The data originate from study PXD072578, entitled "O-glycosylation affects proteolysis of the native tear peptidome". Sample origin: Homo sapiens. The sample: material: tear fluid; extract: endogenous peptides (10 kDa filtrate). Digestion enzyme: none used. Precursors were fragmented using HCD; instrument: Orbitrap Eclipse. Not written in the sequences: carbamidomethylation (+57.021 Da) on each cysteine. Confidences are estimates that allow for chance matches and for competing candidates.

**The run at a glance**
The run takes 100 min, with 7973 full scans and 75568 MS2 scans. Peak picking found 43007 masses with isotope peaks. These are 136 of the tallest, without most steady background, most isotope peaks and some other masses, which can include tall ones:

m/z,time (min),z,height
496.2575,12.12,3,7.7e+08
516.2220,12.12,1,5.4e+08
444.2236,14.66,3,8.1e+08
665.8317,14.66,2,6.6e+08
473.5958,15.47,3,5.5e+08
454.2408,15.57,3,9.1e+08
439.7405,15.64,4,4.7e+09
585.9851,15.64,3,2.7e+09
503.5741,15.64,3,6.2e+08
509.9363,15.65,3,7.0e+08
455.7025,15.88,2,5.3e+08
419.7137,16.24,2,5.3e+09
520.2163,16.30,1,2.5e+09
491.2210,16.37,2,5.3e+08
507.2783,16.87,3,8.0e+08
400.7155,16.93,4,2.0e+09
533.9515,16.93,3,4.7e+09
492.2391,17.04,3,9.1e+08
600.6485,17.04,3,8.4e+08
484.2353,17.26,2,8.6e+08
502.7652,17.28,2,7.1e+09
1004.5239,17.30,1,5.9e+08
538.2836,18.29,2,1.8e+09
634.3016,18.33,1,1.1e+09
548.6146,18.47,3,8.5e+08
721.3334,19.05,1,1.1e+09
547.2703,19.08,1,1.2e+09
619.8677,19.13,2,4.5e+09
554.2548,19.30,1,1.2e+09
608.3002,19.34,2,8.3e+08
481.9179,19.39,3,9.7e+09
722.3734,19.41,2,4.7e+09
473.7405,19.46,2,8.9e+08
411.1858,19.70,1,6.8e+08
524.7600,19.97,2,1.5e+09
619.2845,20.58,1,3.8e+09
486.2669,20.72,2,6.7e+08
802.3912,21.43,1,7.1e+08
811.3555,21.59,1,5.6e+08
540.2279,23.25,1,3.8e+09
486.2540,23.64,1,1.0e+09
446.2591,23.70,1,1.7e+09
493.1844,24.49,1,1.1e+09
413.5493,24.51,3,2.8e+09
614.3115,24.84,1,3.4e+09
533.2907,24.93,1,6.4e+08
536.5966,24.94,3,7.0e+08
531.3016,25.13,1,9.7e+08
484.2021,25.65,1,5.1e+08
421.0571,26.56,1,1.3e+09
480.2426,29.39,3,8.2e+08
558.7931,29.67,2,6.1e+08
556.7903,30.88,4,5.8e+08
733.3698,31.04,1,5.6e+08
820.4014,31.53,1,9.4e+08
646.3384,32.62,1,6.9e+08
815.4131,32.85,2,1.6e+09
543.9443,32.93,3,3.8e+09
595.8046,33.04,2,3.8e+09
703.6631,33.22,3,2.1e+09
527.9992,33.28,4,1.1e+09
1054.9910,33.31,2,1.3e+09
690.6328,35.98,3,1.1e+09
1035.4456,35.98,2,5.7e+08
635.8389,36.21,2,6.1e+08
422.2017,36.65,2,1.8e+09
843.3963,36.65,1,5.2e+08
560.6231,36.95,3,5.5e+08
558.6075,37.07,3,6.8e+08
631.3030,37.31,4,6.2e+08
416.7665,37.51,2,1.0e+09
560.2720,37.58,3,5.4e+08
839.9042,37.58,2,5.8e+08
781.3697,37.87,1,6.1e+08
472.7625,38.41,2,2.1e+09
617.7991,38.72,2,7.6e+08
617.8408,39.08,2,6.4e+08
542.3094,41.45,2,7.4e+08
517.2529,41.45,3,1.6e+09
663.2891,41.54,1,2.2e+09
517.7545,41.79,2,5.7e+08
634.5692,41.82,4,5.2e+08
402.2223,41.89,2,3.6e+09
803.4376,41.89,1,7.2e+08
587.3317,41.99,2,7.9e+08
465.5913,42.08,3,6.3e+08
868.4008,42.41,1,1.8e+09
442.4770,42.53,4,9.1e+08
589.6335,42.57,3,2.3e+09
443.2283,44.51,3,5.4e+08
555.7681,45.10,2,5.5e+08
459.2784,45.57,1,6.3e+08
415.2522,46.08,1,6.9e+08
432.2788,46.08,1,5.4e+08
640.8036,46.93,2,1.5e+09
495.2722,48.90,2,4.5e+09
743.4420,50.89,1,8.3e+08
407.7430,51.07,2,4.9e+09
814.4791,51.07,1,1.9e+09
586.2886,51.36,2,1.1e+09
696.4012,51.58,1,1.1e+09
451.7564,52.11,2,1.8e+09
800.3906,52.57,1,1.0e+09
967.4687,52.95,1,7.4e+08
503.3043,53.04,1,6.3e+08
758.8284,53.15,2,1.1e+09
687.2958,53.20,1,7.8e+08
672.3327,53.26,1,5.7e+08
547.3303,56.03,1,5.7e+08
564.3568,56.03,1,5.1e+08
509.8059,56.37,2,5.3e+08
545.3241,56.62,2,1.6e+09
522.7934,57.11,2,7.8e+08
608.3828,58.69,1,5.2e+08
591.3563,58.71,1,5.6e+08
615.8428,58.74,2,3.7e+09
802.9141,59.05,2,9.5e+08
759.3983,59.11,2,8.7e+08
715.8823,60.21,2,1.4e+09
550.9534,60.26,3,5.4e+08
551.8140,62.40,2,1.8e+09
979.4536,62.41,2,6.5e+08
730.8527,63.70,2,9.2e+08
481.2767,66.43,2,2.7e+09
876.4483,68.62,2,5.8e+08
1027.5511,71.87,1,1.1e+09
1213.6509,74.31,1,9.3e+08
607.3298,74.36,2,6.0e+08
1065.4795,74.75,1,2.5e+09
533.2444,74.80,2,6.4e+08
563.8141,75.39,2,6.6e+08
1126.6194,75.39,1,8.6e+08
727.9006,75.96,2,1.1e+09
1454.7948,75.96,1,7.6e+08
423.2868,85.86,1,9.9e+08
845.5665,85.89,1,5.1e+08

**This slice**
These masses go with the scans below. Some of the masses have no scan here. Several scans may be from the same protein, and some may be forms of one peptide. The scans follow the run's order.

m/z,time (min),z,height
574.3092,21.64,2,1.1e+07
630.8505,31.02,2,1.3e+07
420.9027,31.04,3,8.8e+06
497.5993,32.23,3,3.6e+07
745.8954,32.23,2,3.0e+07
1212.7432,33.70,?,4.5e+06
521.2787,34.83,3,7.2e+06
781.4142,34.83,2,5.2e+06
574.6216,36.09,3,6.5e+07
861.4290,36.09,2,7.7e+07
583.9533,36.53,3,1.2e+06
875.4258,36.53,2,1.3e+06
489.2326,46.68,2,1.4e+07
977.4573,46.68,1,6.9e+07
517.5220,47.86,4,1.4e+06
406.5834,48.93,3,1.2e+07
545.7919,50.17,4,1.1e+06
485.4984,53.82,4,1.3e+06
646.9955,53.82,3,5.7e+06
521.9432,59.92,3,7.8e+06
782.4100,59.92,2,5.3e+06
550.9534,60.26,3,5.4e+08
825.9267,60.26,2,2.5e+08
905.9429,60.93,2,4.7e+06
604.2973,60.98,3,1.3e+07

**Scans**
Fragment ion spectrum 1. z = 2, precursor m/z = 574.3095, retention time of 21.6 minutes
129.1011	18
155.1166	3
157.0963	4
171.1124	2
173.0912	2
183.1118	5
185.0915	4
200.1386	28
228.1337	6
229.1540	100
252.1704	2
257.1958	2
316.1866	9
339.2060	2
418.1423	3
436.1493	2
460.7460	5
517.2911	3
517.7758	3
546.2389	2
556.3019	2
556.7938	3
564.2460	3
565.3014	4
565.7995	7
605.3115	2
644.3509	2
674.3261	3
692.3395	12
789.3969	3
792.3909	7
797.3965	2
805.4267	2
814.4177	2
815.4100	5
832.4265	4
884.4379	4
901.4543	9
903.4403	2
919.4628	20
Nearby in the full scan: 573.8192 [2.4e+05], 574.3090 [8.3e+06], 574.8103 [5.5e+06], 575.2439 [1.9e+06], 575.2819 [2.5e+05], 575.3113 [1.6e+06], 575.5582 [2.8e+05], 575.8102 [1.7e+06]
Fragment assignments: {"y2": 229.1540, "y3": 316.1866, "y7": 792.3909, "y8^2": 460.7460, "y9^2": 517.2911, "b2": 228.1337, "b5": 644.3509, "b7": 832.4265, "b8": 919.4628, "b3-NH3": 339.2060, "b7-H2O": 814.4177, "b7-NH3": 815.4100, "b8-H2O": 901.4543, "a2": 200.1386, "prec-H2O^2": 565.3014, "prec-NH3^2": 565.7995, "int. SP-CO": 157.0963, "int. SP": 185.0915, "int. KK": 257.1958, "int. CSTS": 436.1493}
What it could be: {"NLKKCSTSPL": 0.99}
Protein: Lactotransferrin (LTF, P02788)

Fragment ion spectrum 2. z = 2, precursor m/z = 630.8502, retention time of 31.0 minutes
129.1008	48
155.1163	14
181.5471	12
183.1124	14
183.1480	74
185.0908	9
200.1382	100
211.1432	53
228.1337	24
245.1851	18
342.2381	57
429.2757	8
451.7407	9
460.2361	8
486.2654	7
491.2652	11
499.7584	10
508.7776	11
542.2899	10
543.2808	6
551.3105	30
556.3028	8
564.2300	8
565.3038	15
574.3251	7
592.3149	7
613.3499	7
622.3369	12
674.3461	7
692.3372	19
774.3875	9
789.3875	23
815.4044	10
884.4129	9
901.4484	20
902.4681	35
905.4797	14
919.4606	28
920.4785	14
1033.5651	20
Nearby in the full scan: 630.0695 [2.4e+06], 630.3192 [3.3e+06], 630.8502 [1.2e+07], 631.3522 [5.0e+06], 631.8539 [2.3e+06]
Compared with scan 1, this peptide measures about 113.08 Da heavier. Recurring here: that scan's b2 and b8. Shifted by that mass: that scan's y2 to 342.2381 (y3 here), y7 to 905.4797 (y8 here).
Fragment assignments: {"y2": 245.1851, "y3": 342.2381, "y8": 905.4797, "y9": 1033.5651, "b2": 228.1337, "b8": 919.4606, "b8^2": 460.2361, "b10^2": 565.3038, "y9-NH3^2": 508.7776, "b7-NH3": 815.4044, "b8-H2O": 901.4484, "b9-H2O^2": 499.7584, "b10-H2O^2": 556.3028, "a2": 200.1382, "prec-NH3^2": 622.3369, "int. PL-CO": 183.1480, "int. SP": 185.0908, "int. PL": 211.1432}
What it could be: {"NLKKCSTSPLL": 0.95}
Protein: Lactotransferrin (LTF, P02788)

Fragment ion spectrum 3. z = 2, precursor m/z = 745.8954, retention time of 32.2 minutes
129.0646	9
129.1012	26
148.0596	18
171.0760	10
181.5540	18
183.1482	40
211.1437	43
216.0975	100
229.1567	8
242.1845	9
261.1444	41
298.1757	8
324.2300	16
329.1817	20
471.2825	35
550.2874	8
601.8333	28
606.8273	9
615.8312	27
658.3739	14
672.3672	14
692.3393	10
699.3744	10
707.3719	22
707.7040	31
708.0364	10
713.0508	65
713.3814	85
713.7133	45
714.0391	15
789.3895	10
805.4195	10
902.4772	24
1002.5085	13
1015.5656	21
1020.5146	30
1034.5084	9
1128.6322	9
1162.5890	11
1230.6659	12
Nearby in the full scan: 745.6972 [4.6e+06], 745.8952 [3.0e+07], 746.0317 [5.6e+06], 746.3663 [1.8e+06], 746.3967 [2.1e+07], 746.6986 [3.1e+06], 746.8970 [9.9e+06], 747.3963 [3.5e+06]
Fragment assignments: {"y1": 148.0596, "y2": 261.1444, "y4": 471.2825, "y9": 1034.5084, "b2": 216.0975, "b3": 329.1817, "b9": 1020.5146, "b11": 1230.6659, "b11^2": 615.8312, "b12^2": 672.3672, "b9-H2O": 1002.5085, "b10-H2O^2": 550.2874, "b11-H2O^2": 606.8273, "int. SPL": 298.1757, "int. PLL": 324.2300}
What it could be: {"TNLKKCSTSPLLE": 0.99}
Protein: Lactotransferrin (LTF, P02788)

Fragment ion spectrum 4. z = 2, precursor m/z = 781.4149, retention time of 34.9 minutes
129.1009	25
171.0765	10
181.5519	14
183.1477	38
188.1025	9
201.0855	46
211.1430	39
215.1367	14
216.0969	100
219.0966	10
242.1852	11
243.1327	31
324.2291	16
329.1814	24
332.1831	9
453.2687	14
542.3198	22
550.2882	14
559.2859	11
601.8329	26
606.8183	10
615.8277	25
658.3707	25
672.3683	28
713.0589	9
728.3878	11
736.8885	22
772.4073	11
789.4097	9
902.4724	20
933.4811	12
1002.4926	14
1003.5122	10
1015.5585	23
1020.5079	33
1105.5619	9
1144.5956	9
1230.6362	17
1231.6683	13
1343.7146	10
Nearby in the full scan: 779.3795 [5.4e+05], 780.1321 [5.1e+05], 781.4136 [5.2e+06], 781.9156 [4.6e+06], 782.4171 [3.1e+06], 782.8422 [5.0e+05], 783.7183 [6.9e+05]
Compared with scan 3, this peptide measures about 71.04 Da heavier. Recurring here: scan 3's b2, b3, b9, b11^2 and b12^2. Moved by the same mass: that scan's y1 to 219.0966 (y2 here), y2 to 332.1831 (y3 here), y4 to 542.3198 (y5 here), y9 to 1105.5619 (y10 here).
Fragment assignments: {"y2": 219.0966, "y3": 332.1831, "y5": 542.3198, "y10": 1105.5619, "b2": 216.0969, "b3": 329.1814, "b8": 933.4811, "b9": 1020.5079, "b10^2": 559.2859, "b11": 1230.6362, "b11^2": 615.8277, "b12": 1343.7146, "b12^2": 672.3683, "b13^2": 736.8885, "y2-H2O": 201.0855, "b9-H2O": 1002.4926, "b10-H2O^2": 550.2882, "b11-H2O^2": 606.8183, "a2": 188.1025, "prec-H2O^2": 772.4073, "int. PL-CO": 183.1477, "int. PL": 211.1430, "int. LE-CO": 215.1367, "int. LK": 242.1852, "int. LE": 243.1327, "int. PLL": 324.2291, "int. PLLE": 453.2687}
What it could be: {"TNLKKCSTSPLLEA": 0.99}
Protein: Lactotransferrin (LTF, P02788)

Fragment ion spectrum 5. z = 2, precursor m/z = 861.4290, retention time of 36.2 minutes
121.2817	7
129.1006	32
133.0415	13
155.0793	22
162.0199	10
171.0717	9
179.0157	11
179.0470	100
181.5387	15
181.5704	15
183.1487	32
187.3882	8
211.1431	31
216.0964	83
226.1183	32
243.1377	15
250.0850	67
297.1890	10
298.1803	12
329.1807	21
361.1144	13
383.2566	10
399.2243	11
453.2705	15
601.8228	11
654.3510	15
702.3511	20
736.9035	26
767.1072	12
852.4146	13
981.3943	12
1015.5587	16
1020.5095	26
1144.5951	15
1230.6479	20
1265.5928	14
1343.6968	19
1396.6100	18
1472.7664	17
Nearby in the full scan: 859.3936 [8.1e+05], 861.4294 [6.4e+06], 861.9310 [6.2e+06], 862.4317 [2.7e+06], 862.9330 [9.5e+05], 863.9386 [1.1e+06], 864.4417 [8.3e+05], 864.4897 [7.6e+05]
Relative to scan 4, this peptide measures about 160.03 Da heavier. Recurring here: that scan's b2, b3, b9, b11 and b13^2. Moved by the same mass: that scan's y5 to 702.3511 (y6 here), y10 to 1265.5928 (y11 here).
Fragment assignments: {"y1": 179.0470, "y2": 250.0850, "y6": 702.3511, "y11": 1265.5928, "b2": 216.0964, "b3": 329.1807, "b9": 1020.5095, "b11": 1230.6479, "b13": 1472.7664, "b13^2": 736.9035, "y3-H2O": 361.1144, "prec-H2O^2": 852.4146, "int. PL-CO": 183.1487, "int. PL": 211.1431, "int. TSPL": 399.2243, "int. PLLE": 453.2705, "imm. C(cam)": 133.0415}
What it could be: {"TNLKKCSTSPLLEAC": 0.99}
Protein: Lactotransferrin (LTF, P02788)

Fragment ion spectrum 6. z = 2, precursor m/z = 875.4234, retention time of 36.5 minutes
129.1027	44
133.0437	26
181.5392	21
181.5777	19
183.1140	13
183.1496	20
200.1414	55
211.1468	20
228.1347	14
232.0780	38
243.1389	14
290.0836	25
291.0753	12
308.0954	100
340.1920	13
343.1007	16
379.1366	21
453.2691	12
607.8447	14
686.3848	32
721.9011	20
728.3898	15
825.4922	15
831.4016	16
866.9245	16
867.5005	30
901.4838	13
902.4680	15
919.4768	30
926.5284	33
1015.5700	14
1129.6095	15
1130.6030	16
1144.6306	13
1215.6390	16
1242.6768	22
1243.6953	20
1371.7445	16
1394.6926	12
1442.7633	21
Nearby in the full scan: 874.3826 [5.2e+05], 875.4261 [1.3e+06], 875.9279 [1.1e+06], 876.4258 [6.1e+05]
Relative to scan 2, this peptide measures about 489.15 Da heavier. Shared peaks include that scan's b2 and b8. Moved by the same mass: that scan's y3 to 831.4016 (y7 here).
Fragment assignments: {"y2": 308.0954, "y3": 379.1366, "y7": 831.4016, "b2": 228.1347, "b8": 919.4768, "b10": 1129.6095, "b11": 1242.6768, "b12": 1371.7445, "b12^2": 686.3848, "b13": 1442.7633, "b13^2": 721.9011, "y2-H2O": 290.0836, "a2": 200.1414, "prec-NH3^2": 866.9245, "imm. C(cam)": 133.0437, "b10 iso1": 1130.6030}
What it could be: {"NLKKCSTSPLLEACE": 0.90}
Protein: Lactotransferrin (LTF, P02788)

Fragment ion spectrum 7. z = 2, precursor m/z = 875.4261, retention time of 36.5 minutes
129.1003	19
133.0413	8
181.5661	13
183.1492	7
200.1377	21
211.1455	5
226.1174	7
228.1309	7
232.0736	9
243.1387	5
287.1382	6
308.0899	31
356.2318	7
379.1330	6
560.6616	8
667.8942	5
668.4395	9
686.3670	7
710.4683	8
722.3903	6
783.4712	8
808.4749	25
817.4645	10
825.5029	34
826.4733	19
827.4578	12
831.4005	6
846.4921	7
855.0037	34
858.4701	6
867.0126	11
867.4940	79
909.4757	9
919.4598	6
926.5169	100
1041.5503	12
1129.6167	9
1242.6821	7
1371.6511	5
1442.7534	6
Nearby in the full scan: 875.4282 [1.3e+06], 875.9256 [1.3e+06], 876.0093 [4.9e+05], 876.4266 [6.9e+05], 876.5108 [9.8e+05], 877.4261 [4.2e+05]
The same precursor as scan 6 and at about the same time. Shared peaks include scan 6's b2, b8, b10, b11, b13, y2, y3 and y7.
Fragment assignments: {"y2": 308.0899, "y3": 379.1330, "y7": 831.4005, "b2": 228.1309, "b3": 356.2318, "b8": 919.4598, "b10": 1129.6167, "b11": 1242.6821, "b12^2": 686.3670, "b13": 1442.7534, "a2": 200.1377, "imm. C(cam)": 133.0413}
What it could be: {"NLKKCSTSPLLEACE": 0.99}
Protein: Lactotransferrin (LTF, P02788)

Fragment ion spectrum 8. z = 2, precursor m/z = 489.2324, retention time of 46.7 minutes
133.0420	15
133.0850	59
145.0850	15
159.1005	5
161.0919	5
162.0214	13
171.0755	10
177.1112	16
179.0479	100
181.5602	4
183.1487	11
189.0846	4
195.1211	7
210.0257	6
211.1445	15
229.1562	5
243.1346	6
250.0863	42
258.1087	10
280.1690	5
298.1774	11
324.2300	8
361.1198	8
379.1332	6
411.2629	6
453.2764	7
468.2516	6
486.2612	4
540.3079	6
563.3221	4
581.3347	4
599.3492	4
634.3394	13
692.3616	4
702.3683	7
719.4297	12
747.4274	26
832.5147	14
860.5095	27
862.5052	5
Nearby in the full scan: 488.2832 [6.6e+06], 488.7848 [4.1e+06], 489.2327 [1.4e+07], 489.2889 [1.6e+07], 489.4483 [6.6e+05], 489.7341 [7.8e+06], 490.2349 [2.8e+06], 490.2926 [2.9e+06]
Relative to scan 5, this peptide measures about 744.39 Da lighter. The peaks in common include that scan's y1 and y2. Moved by the same mass: scan 5's b11 to 486.2612 (b5 here).
Fragment assignments: {"y1": 179.0479, "y2": 250.0863, "y3": 379.1332, "b2": 189.0846, "b5": 486.2612, "b6": 599.3492, "y3-H2O": 361.1198, "b2-H2O": 171.0755, "b3-H2O": 258.1087, "b5-H2O": 468.2516, "b6-H2O": 581.3347, "a2": 161.0919, "int. SPL-H2O": 280.1690, "int. SPL": 298.1774, "int. PLL": 324.2300, "int. SPLL": 411.2629, "int. PLLE": 453.2764}
What it could be: {"STSPLLEAC": 0.99}
Protein: Lactotransferrin (LTF, P02788)

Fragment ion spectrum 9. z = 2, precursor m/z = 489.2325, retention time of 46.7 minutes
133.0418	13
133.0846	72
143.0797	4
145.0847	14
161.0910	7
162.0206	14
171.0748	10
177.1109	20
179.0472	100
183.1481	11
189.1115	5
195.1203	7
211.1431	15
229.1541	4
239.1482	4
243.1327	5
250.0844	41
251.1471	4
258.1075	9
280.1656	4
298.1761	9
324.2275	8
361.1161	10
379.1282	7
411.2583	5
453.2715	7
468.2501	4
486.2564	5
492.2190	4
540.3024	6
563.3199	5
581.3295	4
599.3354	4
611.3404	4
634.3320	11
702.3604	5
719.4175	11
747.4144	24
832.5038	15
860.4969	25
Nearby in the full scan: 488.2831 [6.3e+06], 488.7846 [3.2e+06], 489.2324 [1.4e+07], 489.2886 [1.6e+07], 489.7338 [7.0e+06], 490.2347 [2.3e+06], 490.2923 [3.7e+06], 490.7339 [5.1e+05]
The same precursor as scan 8 and at about the same time. Recurring here: that scan's b5, b6, y1, y2 and y3.
Fragment assignments: {"y1": 179.0472, "y2": 250.0844, "y3": 379.1282, "y4": 492.2190, "y6": 702.3604, "b5": 486.2564, "b6": 599.3354, "y3-H2O": 361.1161, "b2-H2O": 171.0748, "b3-H2O": 258.1075, "b5-H2O": 468.2501, "b6-H2O": 581.3295, "a2": 161.0910, "int. SPL-H2O": 280.1656, "int. SPL": 298.1761, "int. PLL": 324.2275, "int. SPLL": 411.2583, "int. PLLE": 453.2715, "imm. C(cam)": 133.0418}
What it could be: {"STSPLLEAC": 0.99}
Protein: Lactotransferrin (LTF, P02788)

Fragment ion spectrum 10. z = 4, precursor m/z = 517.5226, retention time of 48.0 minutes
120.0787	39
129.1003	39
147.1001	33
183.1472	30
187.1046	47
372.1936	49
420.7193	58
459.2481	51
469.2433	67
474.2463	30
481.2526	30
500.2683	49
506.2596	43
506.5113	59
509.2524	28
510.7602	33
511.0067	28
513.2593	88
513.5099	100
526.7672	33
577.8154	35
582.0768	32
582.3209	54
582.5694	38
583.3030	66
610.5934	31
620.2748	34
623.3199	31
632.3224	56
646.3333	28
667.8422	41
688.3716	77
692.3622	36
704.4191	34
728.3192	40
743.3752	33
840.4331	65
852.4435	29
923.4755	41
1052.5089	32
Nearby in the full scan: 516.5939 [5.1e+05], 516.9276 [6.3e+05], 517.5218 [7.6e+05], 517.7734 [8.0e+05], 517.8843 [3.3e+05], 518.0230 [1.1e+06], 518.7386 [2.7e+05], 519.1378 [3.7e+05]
Fragment assignments: {"y6": 852.4435, "y7": 923.4755, "y8": 1052.5089, "y8^2": 526.7672, "y9^2": 583.3030, "y11^2": 688.3716, "y11^3": 459.2481, "b2^2": 129.1003, "prec-NH3^4": 513.2593, "imm. F": 120.0787, "prec-NH3^4 iso1": 513.5099}
What it could be: {"KKCSTSPLLEACEFLRK": 0.90}
Protein: Lactotransferrin (LTF, P02788)

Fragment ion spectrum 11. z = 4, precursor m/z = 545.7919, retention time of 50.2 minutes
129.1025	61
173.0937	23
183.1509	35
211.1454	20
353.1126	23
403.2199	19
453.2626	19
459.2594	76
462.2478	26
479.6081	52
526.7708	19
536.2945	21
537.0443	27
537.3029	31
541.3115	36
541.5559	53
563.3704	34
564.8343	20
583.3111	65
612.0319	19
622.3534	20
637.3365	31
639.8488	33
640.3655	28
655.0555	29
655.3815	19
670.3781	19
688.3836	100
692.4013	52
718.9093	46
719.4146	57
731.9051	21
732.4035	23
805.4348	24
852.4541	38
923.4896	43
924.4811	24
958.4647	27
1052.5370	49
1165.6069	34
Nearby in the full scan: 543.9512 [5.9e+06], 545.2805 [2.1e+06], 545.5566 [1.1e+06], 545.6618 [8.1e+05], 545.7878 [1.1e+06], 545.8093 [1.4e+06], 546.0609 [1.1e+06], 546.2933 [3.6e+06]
Relative to scan 10, the neutral mass is about 113.08 Da heavier. Recurring here: scan 10's y6, y7, y8^2, y9^2, y11^2 and y11^3. Moved by the same mass: that scan's y8 to 1165.6069 (y9 here).
Fragment assignments: {"y4": 563.3704, "y6": 852.4541, "y7": 923.4896, "y7^2": 462.2478, "y8": 1052.5370, "y8^2": 526.7708, "y9": 1165.6069, "y9^2": 583.3111, "y10^2": 639.8488, "y11^2": 688.3836, "y11^3": 459.2594, "y12^2": 731.9051, "b7": 805.4348, "b7^2": 403.2199, "b10^2": 564.8343, "y1-H2O": 129.1025, "prec-NH3^4": 541.5559, "int. PL-CO": 183.1509, "int. PL": 211.1454, "y12^2 iso1": 732.4035}
What it could be: {"LKKCSTSPLLEACEFLRK": 0.90}
Protein: Lactotransferrin (LTF, P02788)

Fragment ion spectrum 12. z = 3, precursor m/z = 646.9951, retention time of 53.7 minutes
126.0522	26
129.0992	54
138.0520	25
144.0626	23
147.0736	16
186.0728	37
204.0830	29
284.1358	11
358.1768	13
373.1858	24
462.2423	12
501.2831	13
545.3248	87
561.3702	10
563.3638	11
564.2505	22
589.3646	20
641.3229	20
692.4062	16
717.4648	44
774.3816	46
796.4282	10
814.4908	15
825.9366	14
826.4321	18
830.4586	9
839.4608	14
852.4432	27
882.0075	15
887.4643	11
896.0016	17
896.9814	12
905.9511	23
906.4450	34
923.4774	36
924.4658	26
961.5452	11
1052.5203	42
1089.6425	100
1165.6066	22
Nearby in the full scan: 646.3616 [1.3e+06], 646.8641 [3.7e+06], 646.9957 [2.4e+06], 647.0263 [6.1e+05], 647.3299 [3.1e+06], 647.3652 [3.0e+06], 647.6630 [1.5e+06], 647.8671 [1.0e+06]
Compared with scan 10, this peptide measures about 128.10 Da lighter. Shared peaks include that scan's y6, y7 and y8.
Fragment assignments: {"y4": 563.3638, "y5": 692.4062, "y6": 852.4432, "y7": 923.4774, "y7^2": 462.2423, "y8": 1052.5203, "y9": 1165.6066, "y14^2": 825.9366, "y15^2": 905.9511, "b5": 564.2505, "b7": 774.3816, "b8": 887.4643, "y7-NH3": 906.4450, "prec-NH3^3": 641.3229, "y14^2 iso1": 826.4321}
What it could be: {"KCSTSPLLEACEFLRK": 0.99}
Protein: Lactotransferrin (LTF, P02788)

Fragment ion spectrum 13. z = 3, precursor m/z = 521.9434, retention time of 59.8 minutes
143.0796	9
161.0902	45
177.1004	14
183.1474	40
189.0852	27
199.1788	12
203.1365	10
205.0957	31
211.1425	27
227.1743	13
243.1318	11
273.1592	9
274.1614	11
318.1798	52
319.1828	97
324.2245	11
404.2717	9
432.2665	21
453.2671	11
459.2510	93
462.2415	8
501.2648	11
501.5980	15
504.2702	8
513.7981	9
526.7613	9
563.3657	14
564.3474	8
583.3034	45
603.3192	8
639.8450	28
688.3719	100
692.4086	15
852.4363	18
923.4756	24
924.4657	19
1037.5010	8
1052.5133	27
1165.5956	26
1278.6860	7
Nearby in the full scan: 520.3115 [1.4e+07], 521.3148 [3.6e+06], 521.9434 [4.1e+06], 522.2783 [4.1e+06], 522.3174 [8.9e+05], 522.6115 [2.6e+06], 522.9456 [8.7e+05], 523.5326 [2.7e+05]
Relative to scan 12, this peptide measures about 375.16 Da lighter. The peaks in common include scan 12's y4, y5, y6, y7, y7^2, y8 and y9.
Fragment assignments: {"y4": 563.3657, "y5": 692.4086, "y6": 852.4363, "y7": 923.4756, "y7^2": 462.2415, "y8": 1052.5133, "y8^2": 526.7613, "y9": 1165.5956, "y9^2": 583.3034, "y10": 1278.6860, "y10^2": 639.8450, "y11^2": 688.3719, "y11^3": 459.2510, "b2": 189.0852, "a2": 161.0902, "int. PL-CO": 183.1474, "int. LL-CO": 199.1788, "int. PL": 211.1425, "int. LL": 227.1743, "int. LE": 243.1318, "int. PLL": 324.2245, "int. PLLE": 453.2671}
What it could be: {"TSPLLEACEFLRK": 0.99}
Protein: Lactotransferrin (LTF, P02788)

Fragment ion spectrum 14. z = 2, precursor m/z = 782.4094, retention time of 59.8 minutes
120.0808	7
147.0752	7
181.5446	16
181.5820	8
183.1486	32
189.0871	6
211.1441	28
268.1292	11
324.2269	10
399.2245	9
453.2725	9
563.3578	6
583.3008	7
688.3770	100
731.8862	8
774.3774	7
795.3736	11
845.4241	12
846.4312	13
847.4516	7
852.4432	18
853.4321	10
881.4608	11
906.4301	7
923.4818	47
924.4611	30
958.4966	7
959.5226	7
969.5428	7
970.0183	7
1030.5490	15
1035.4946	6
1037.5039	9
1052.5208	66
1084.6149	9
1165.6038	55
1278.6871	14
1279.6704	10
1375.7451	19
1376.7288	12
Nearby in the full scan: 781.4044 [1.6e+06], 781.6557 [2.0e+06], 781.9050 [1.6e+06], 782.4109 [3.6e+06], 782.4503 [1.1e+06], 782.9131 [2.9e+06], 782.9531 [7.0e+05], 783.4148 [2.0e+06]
Same neutral mass as scan 13, at another charge and at about the same time. Shared peaks include that scan's y4, y6, y7, y8, y9, y9^2, y10 and y11^2.
Fragment assignments: {"y4": 563.3578, "y6": 852.4432, "y7": 923.4818, "y8": 1052.5208, "y9": 1165.6038, "y9^2": 583.3008, "y10": 1278.6871, "y11": 1375.7451, "y11^2": 688.3770, "y12^2": 731.8862, "b2": 189.0871, "b4": 399.2245, "y8-NH3": 1035.4946, "b3-H2O": 268.1292, "int. PL-CO": 183.1486, "int. PL": 211.1441, "int. PLL": 324.2269, "int. PLLE": 453.2725, "imm. F": 120.0808}
What it could be: {"TSPLLEACEFLRK": 0.99}
Protein: Lactotransferrin (LTF, P02788)

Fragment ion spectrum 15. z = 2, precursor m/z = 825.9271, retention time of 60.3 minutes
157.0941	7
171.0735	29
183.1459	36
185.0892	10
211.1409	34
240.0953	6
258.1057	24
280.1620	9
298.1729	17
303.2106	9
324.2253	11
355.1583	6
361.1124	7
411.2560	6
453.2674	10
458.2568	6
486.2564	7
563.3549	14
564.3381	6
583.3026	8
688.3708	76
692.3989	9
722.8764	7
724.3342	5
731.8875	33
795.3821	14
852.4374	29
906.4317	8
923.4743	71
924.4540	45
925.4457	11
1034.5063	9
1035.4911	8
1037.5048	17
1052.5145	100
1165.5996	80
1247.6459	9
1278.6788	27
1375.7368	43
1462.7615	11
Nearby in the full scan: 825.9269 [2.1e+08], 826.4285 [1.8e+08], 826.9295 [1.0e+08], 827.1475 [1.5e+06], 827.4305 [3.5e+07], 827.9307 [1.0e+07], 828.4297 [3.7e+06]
Against scan 13, this peptide measures about 87.03 Da heavier. Shared peaks include scan 13's y5, y6, y7, y8, y9, y9^2, y10 and y11^2.
Fragment assignments: {"y2": 303.2106, "y5": 692.3989, "y6": 852.4374, "y7": 923.4743, "y8": 1052.5145, "y9": 1165.5996, "y9^2": 583.3026, "y10": 1278.6788, "y11": 1375.7368, "y11^2": 688.3708, "y12": 1462.7615, "y12^2": 731.8875, "b5": 486.2564, "y8-H2O": 1034.5063, "y8-NH3": 1035.4911, "y12-H2O^2": 722.8764, "b2-H2O": 171.0735, "b3-H2O": 258.1057, "b4-H2O": 355.1583, "a5": 458.2568, "int. SP": 185.0892, "int. SPL-H2O": 280.1620, "int. SPL": 298.1729, "int. PLL": 324.2253, "int. SPLL": 411.2560, "int. PLLE": 453.2674}
What it could be: {"STSPLLEACEFLRK": 0.99}
Protein: Lactotransferrin (LTF, P02788)

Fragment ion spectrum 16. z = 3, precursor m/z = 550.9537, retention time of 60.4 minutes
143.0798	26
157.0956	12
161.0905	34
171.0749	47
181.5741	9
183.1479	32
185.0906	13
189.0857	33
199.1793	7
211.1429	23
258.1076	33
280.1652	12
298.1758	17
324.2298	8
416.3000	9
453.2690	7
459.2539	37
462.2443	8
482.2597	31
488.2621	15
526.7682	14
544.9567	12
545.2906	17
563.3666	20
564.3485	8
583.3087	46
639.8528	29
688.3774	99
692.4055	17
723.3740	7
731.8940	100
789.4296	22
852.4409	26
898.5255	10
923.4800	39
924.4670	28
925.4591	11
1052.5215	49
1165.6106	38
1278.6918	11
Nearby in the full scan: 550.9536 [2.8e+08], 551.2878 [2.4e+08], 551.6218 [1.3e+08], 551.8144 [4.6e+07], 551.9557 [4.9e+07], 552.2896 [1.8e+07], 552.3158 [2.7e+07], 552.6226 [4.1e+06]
The same neutral mass as scan 15, at another charge and at about the same time. Recurring here: scan 15's y6, y7, y8, y9, y9^2, y10, y11^2 and y12^2.
Fragment assignments: {"y3": 416.3000, "y4": 563.3666, "y5": 692.4055, "y6": 852.4409, "y7": 923.4800, "y7^2": 462.2443, "y8": 1052.5215, "y8^2": 526.7682, "y9": 1165.6106, "y9^2": 583.3087, "y10": 1278.6918, "y10^2": 639.8528, "y11^2": 688.3774, "y11^3": 459.2539, "y12^2": 731.8940, "y12^3": 488.2621, "b2": 189.0857, "y12-NH3^2": 723.3740, "b2-H2O": 171.0749, "b3-H2O": 258.1076, "a2": 161.0905, "prec-H2O^3": 544.9567, "int. PL": 211.1429, "int. SPL-H2O": 280.1652, "int. SPL": 298.1758, "int. PLL": 324.2298, "prec-H2O^3 iso1": 545.2906}
What it could be: {"STSPLLEACEFLRK": 0.99}
Protein: Lactotransferrin (LTF, P02788)

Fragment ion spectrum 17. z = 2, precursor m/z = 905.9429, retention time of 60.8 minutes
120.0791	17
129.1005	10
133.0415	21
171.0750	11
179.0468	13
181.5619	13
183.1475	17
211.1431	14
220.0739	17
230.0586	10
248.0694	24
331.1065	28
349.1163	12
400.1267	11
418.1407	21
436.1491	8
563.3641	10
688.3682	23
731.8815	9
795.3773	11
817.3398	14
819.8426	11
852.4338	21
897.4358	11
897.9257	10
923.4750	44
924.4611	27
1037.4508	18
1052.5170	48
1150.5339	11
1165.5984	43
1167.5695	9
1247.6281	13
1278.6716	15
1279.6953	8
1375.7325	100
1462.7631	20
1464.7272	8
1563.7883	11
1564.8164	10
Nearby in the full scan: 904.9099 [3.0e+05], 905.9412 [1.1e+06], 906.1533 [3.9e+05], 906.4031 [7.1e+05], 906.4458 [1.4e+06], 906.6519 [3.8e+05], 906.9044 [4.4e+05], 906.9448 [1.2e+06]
Compared with scan 12, this peptide measures about 128.09 Da lighter. The peaks in common include that scan's y4, y6, y7, y8 and y9. Moved by the same mass: scan 12's b5 to 436.1491 (b4 here).
Fragment assignments: {"y4": 563.3641, "y6": 852.4338, "y7": 923.4750, "y8": 1052.5170, "y9": 1165.5984, "y10": 1278.6716, "y11": 1375.7325, "y11^2": 688.3682, "y12": 1462.7631, "y12^2": 731.8815, "b2": 248.0694, "b3": 349.1163, "b4": 436.1491, "y1-H2O": 129.1005, "b2-H2O": 230.0586, "b3-H2O": 331.1065, "b4-H2O": 418.1407, "a1": 133.0415, "a2": 220.0739, "prec-NH3^2": 897.4358, "int. PL-CO": 183.1475, "int. PL": 211.1431, "imm. F": 120.0791}
What it could be: {"CSTSPLLEACEFLRK": 0.99}
Protein: Lactotransferrin (LTF, P02788)

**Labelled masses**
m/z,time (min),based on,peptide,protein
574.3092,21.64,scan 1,NLKKCSTSPL,LTF
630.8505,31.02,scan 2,NLKKCSTSPLL,LTF
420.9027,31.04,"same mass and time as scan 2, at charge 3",NLKKCSTSPLL,LTF
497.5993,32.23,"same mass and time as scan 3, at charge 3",TNLKKCSTSPLLE,LTF
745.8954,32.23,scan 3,TNLKKCSTSPLLE,LTF
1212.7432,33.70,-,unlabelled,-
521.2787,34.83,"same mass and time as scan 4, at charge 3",TNLKKCSTSPLLEA,LTF
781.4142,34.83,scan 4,TNLKKCSTSPLLEA,LTF
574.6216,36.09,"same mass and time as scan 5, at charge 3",TNLKKCSTSPLLEAC,LTF
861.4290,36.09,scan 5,TNLKKCSTSPLLEAC,LTF
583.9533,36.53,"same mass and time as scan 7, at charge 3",NLKKCSTSPLLEACE,LTF
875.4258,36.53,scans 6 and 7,NLKKCSTSPLLEACE,LTF
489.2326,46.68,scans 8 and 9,STSPLLEAC,LTF
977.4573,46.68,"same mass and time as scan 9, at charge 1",STSPLLEAC,LTF
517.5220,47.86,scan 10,KKCSTSPLLEACEFLRK,LTF
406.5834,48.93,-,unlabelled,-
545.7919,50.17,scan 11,LKKCSTSPLLEACEFLRK,LTF
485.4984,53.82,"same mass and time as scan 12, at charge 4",KCSTSPLLEACEFLRK,LTF
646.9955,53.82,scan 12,KCSTSPLLEACEFLRK,LTF
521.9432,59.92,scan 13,TSPLLEACEFLRK,LTF
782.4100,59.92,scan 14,TSPLLEACEFLRK,LTF
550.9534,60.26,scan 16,STSPLLEACEFLRK,LTF
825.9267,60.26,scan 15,STSPLLEACEFLRK,LTF
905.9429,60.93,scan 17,CSTSPLLEACEFLRK,LTF
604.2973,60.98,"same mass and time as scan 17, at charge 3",CSTSPLLEACEFLRK,LTF

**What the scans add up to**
- Scans 1, 2, 3, 4, 5, 6, 7, 8, 9, 10, 11, 12, 13, 14, 15, 16 and 17: 13 peptides of Lactotransferrin (LTF, P02788). These scans cover residues 691-710 of its 710 residues.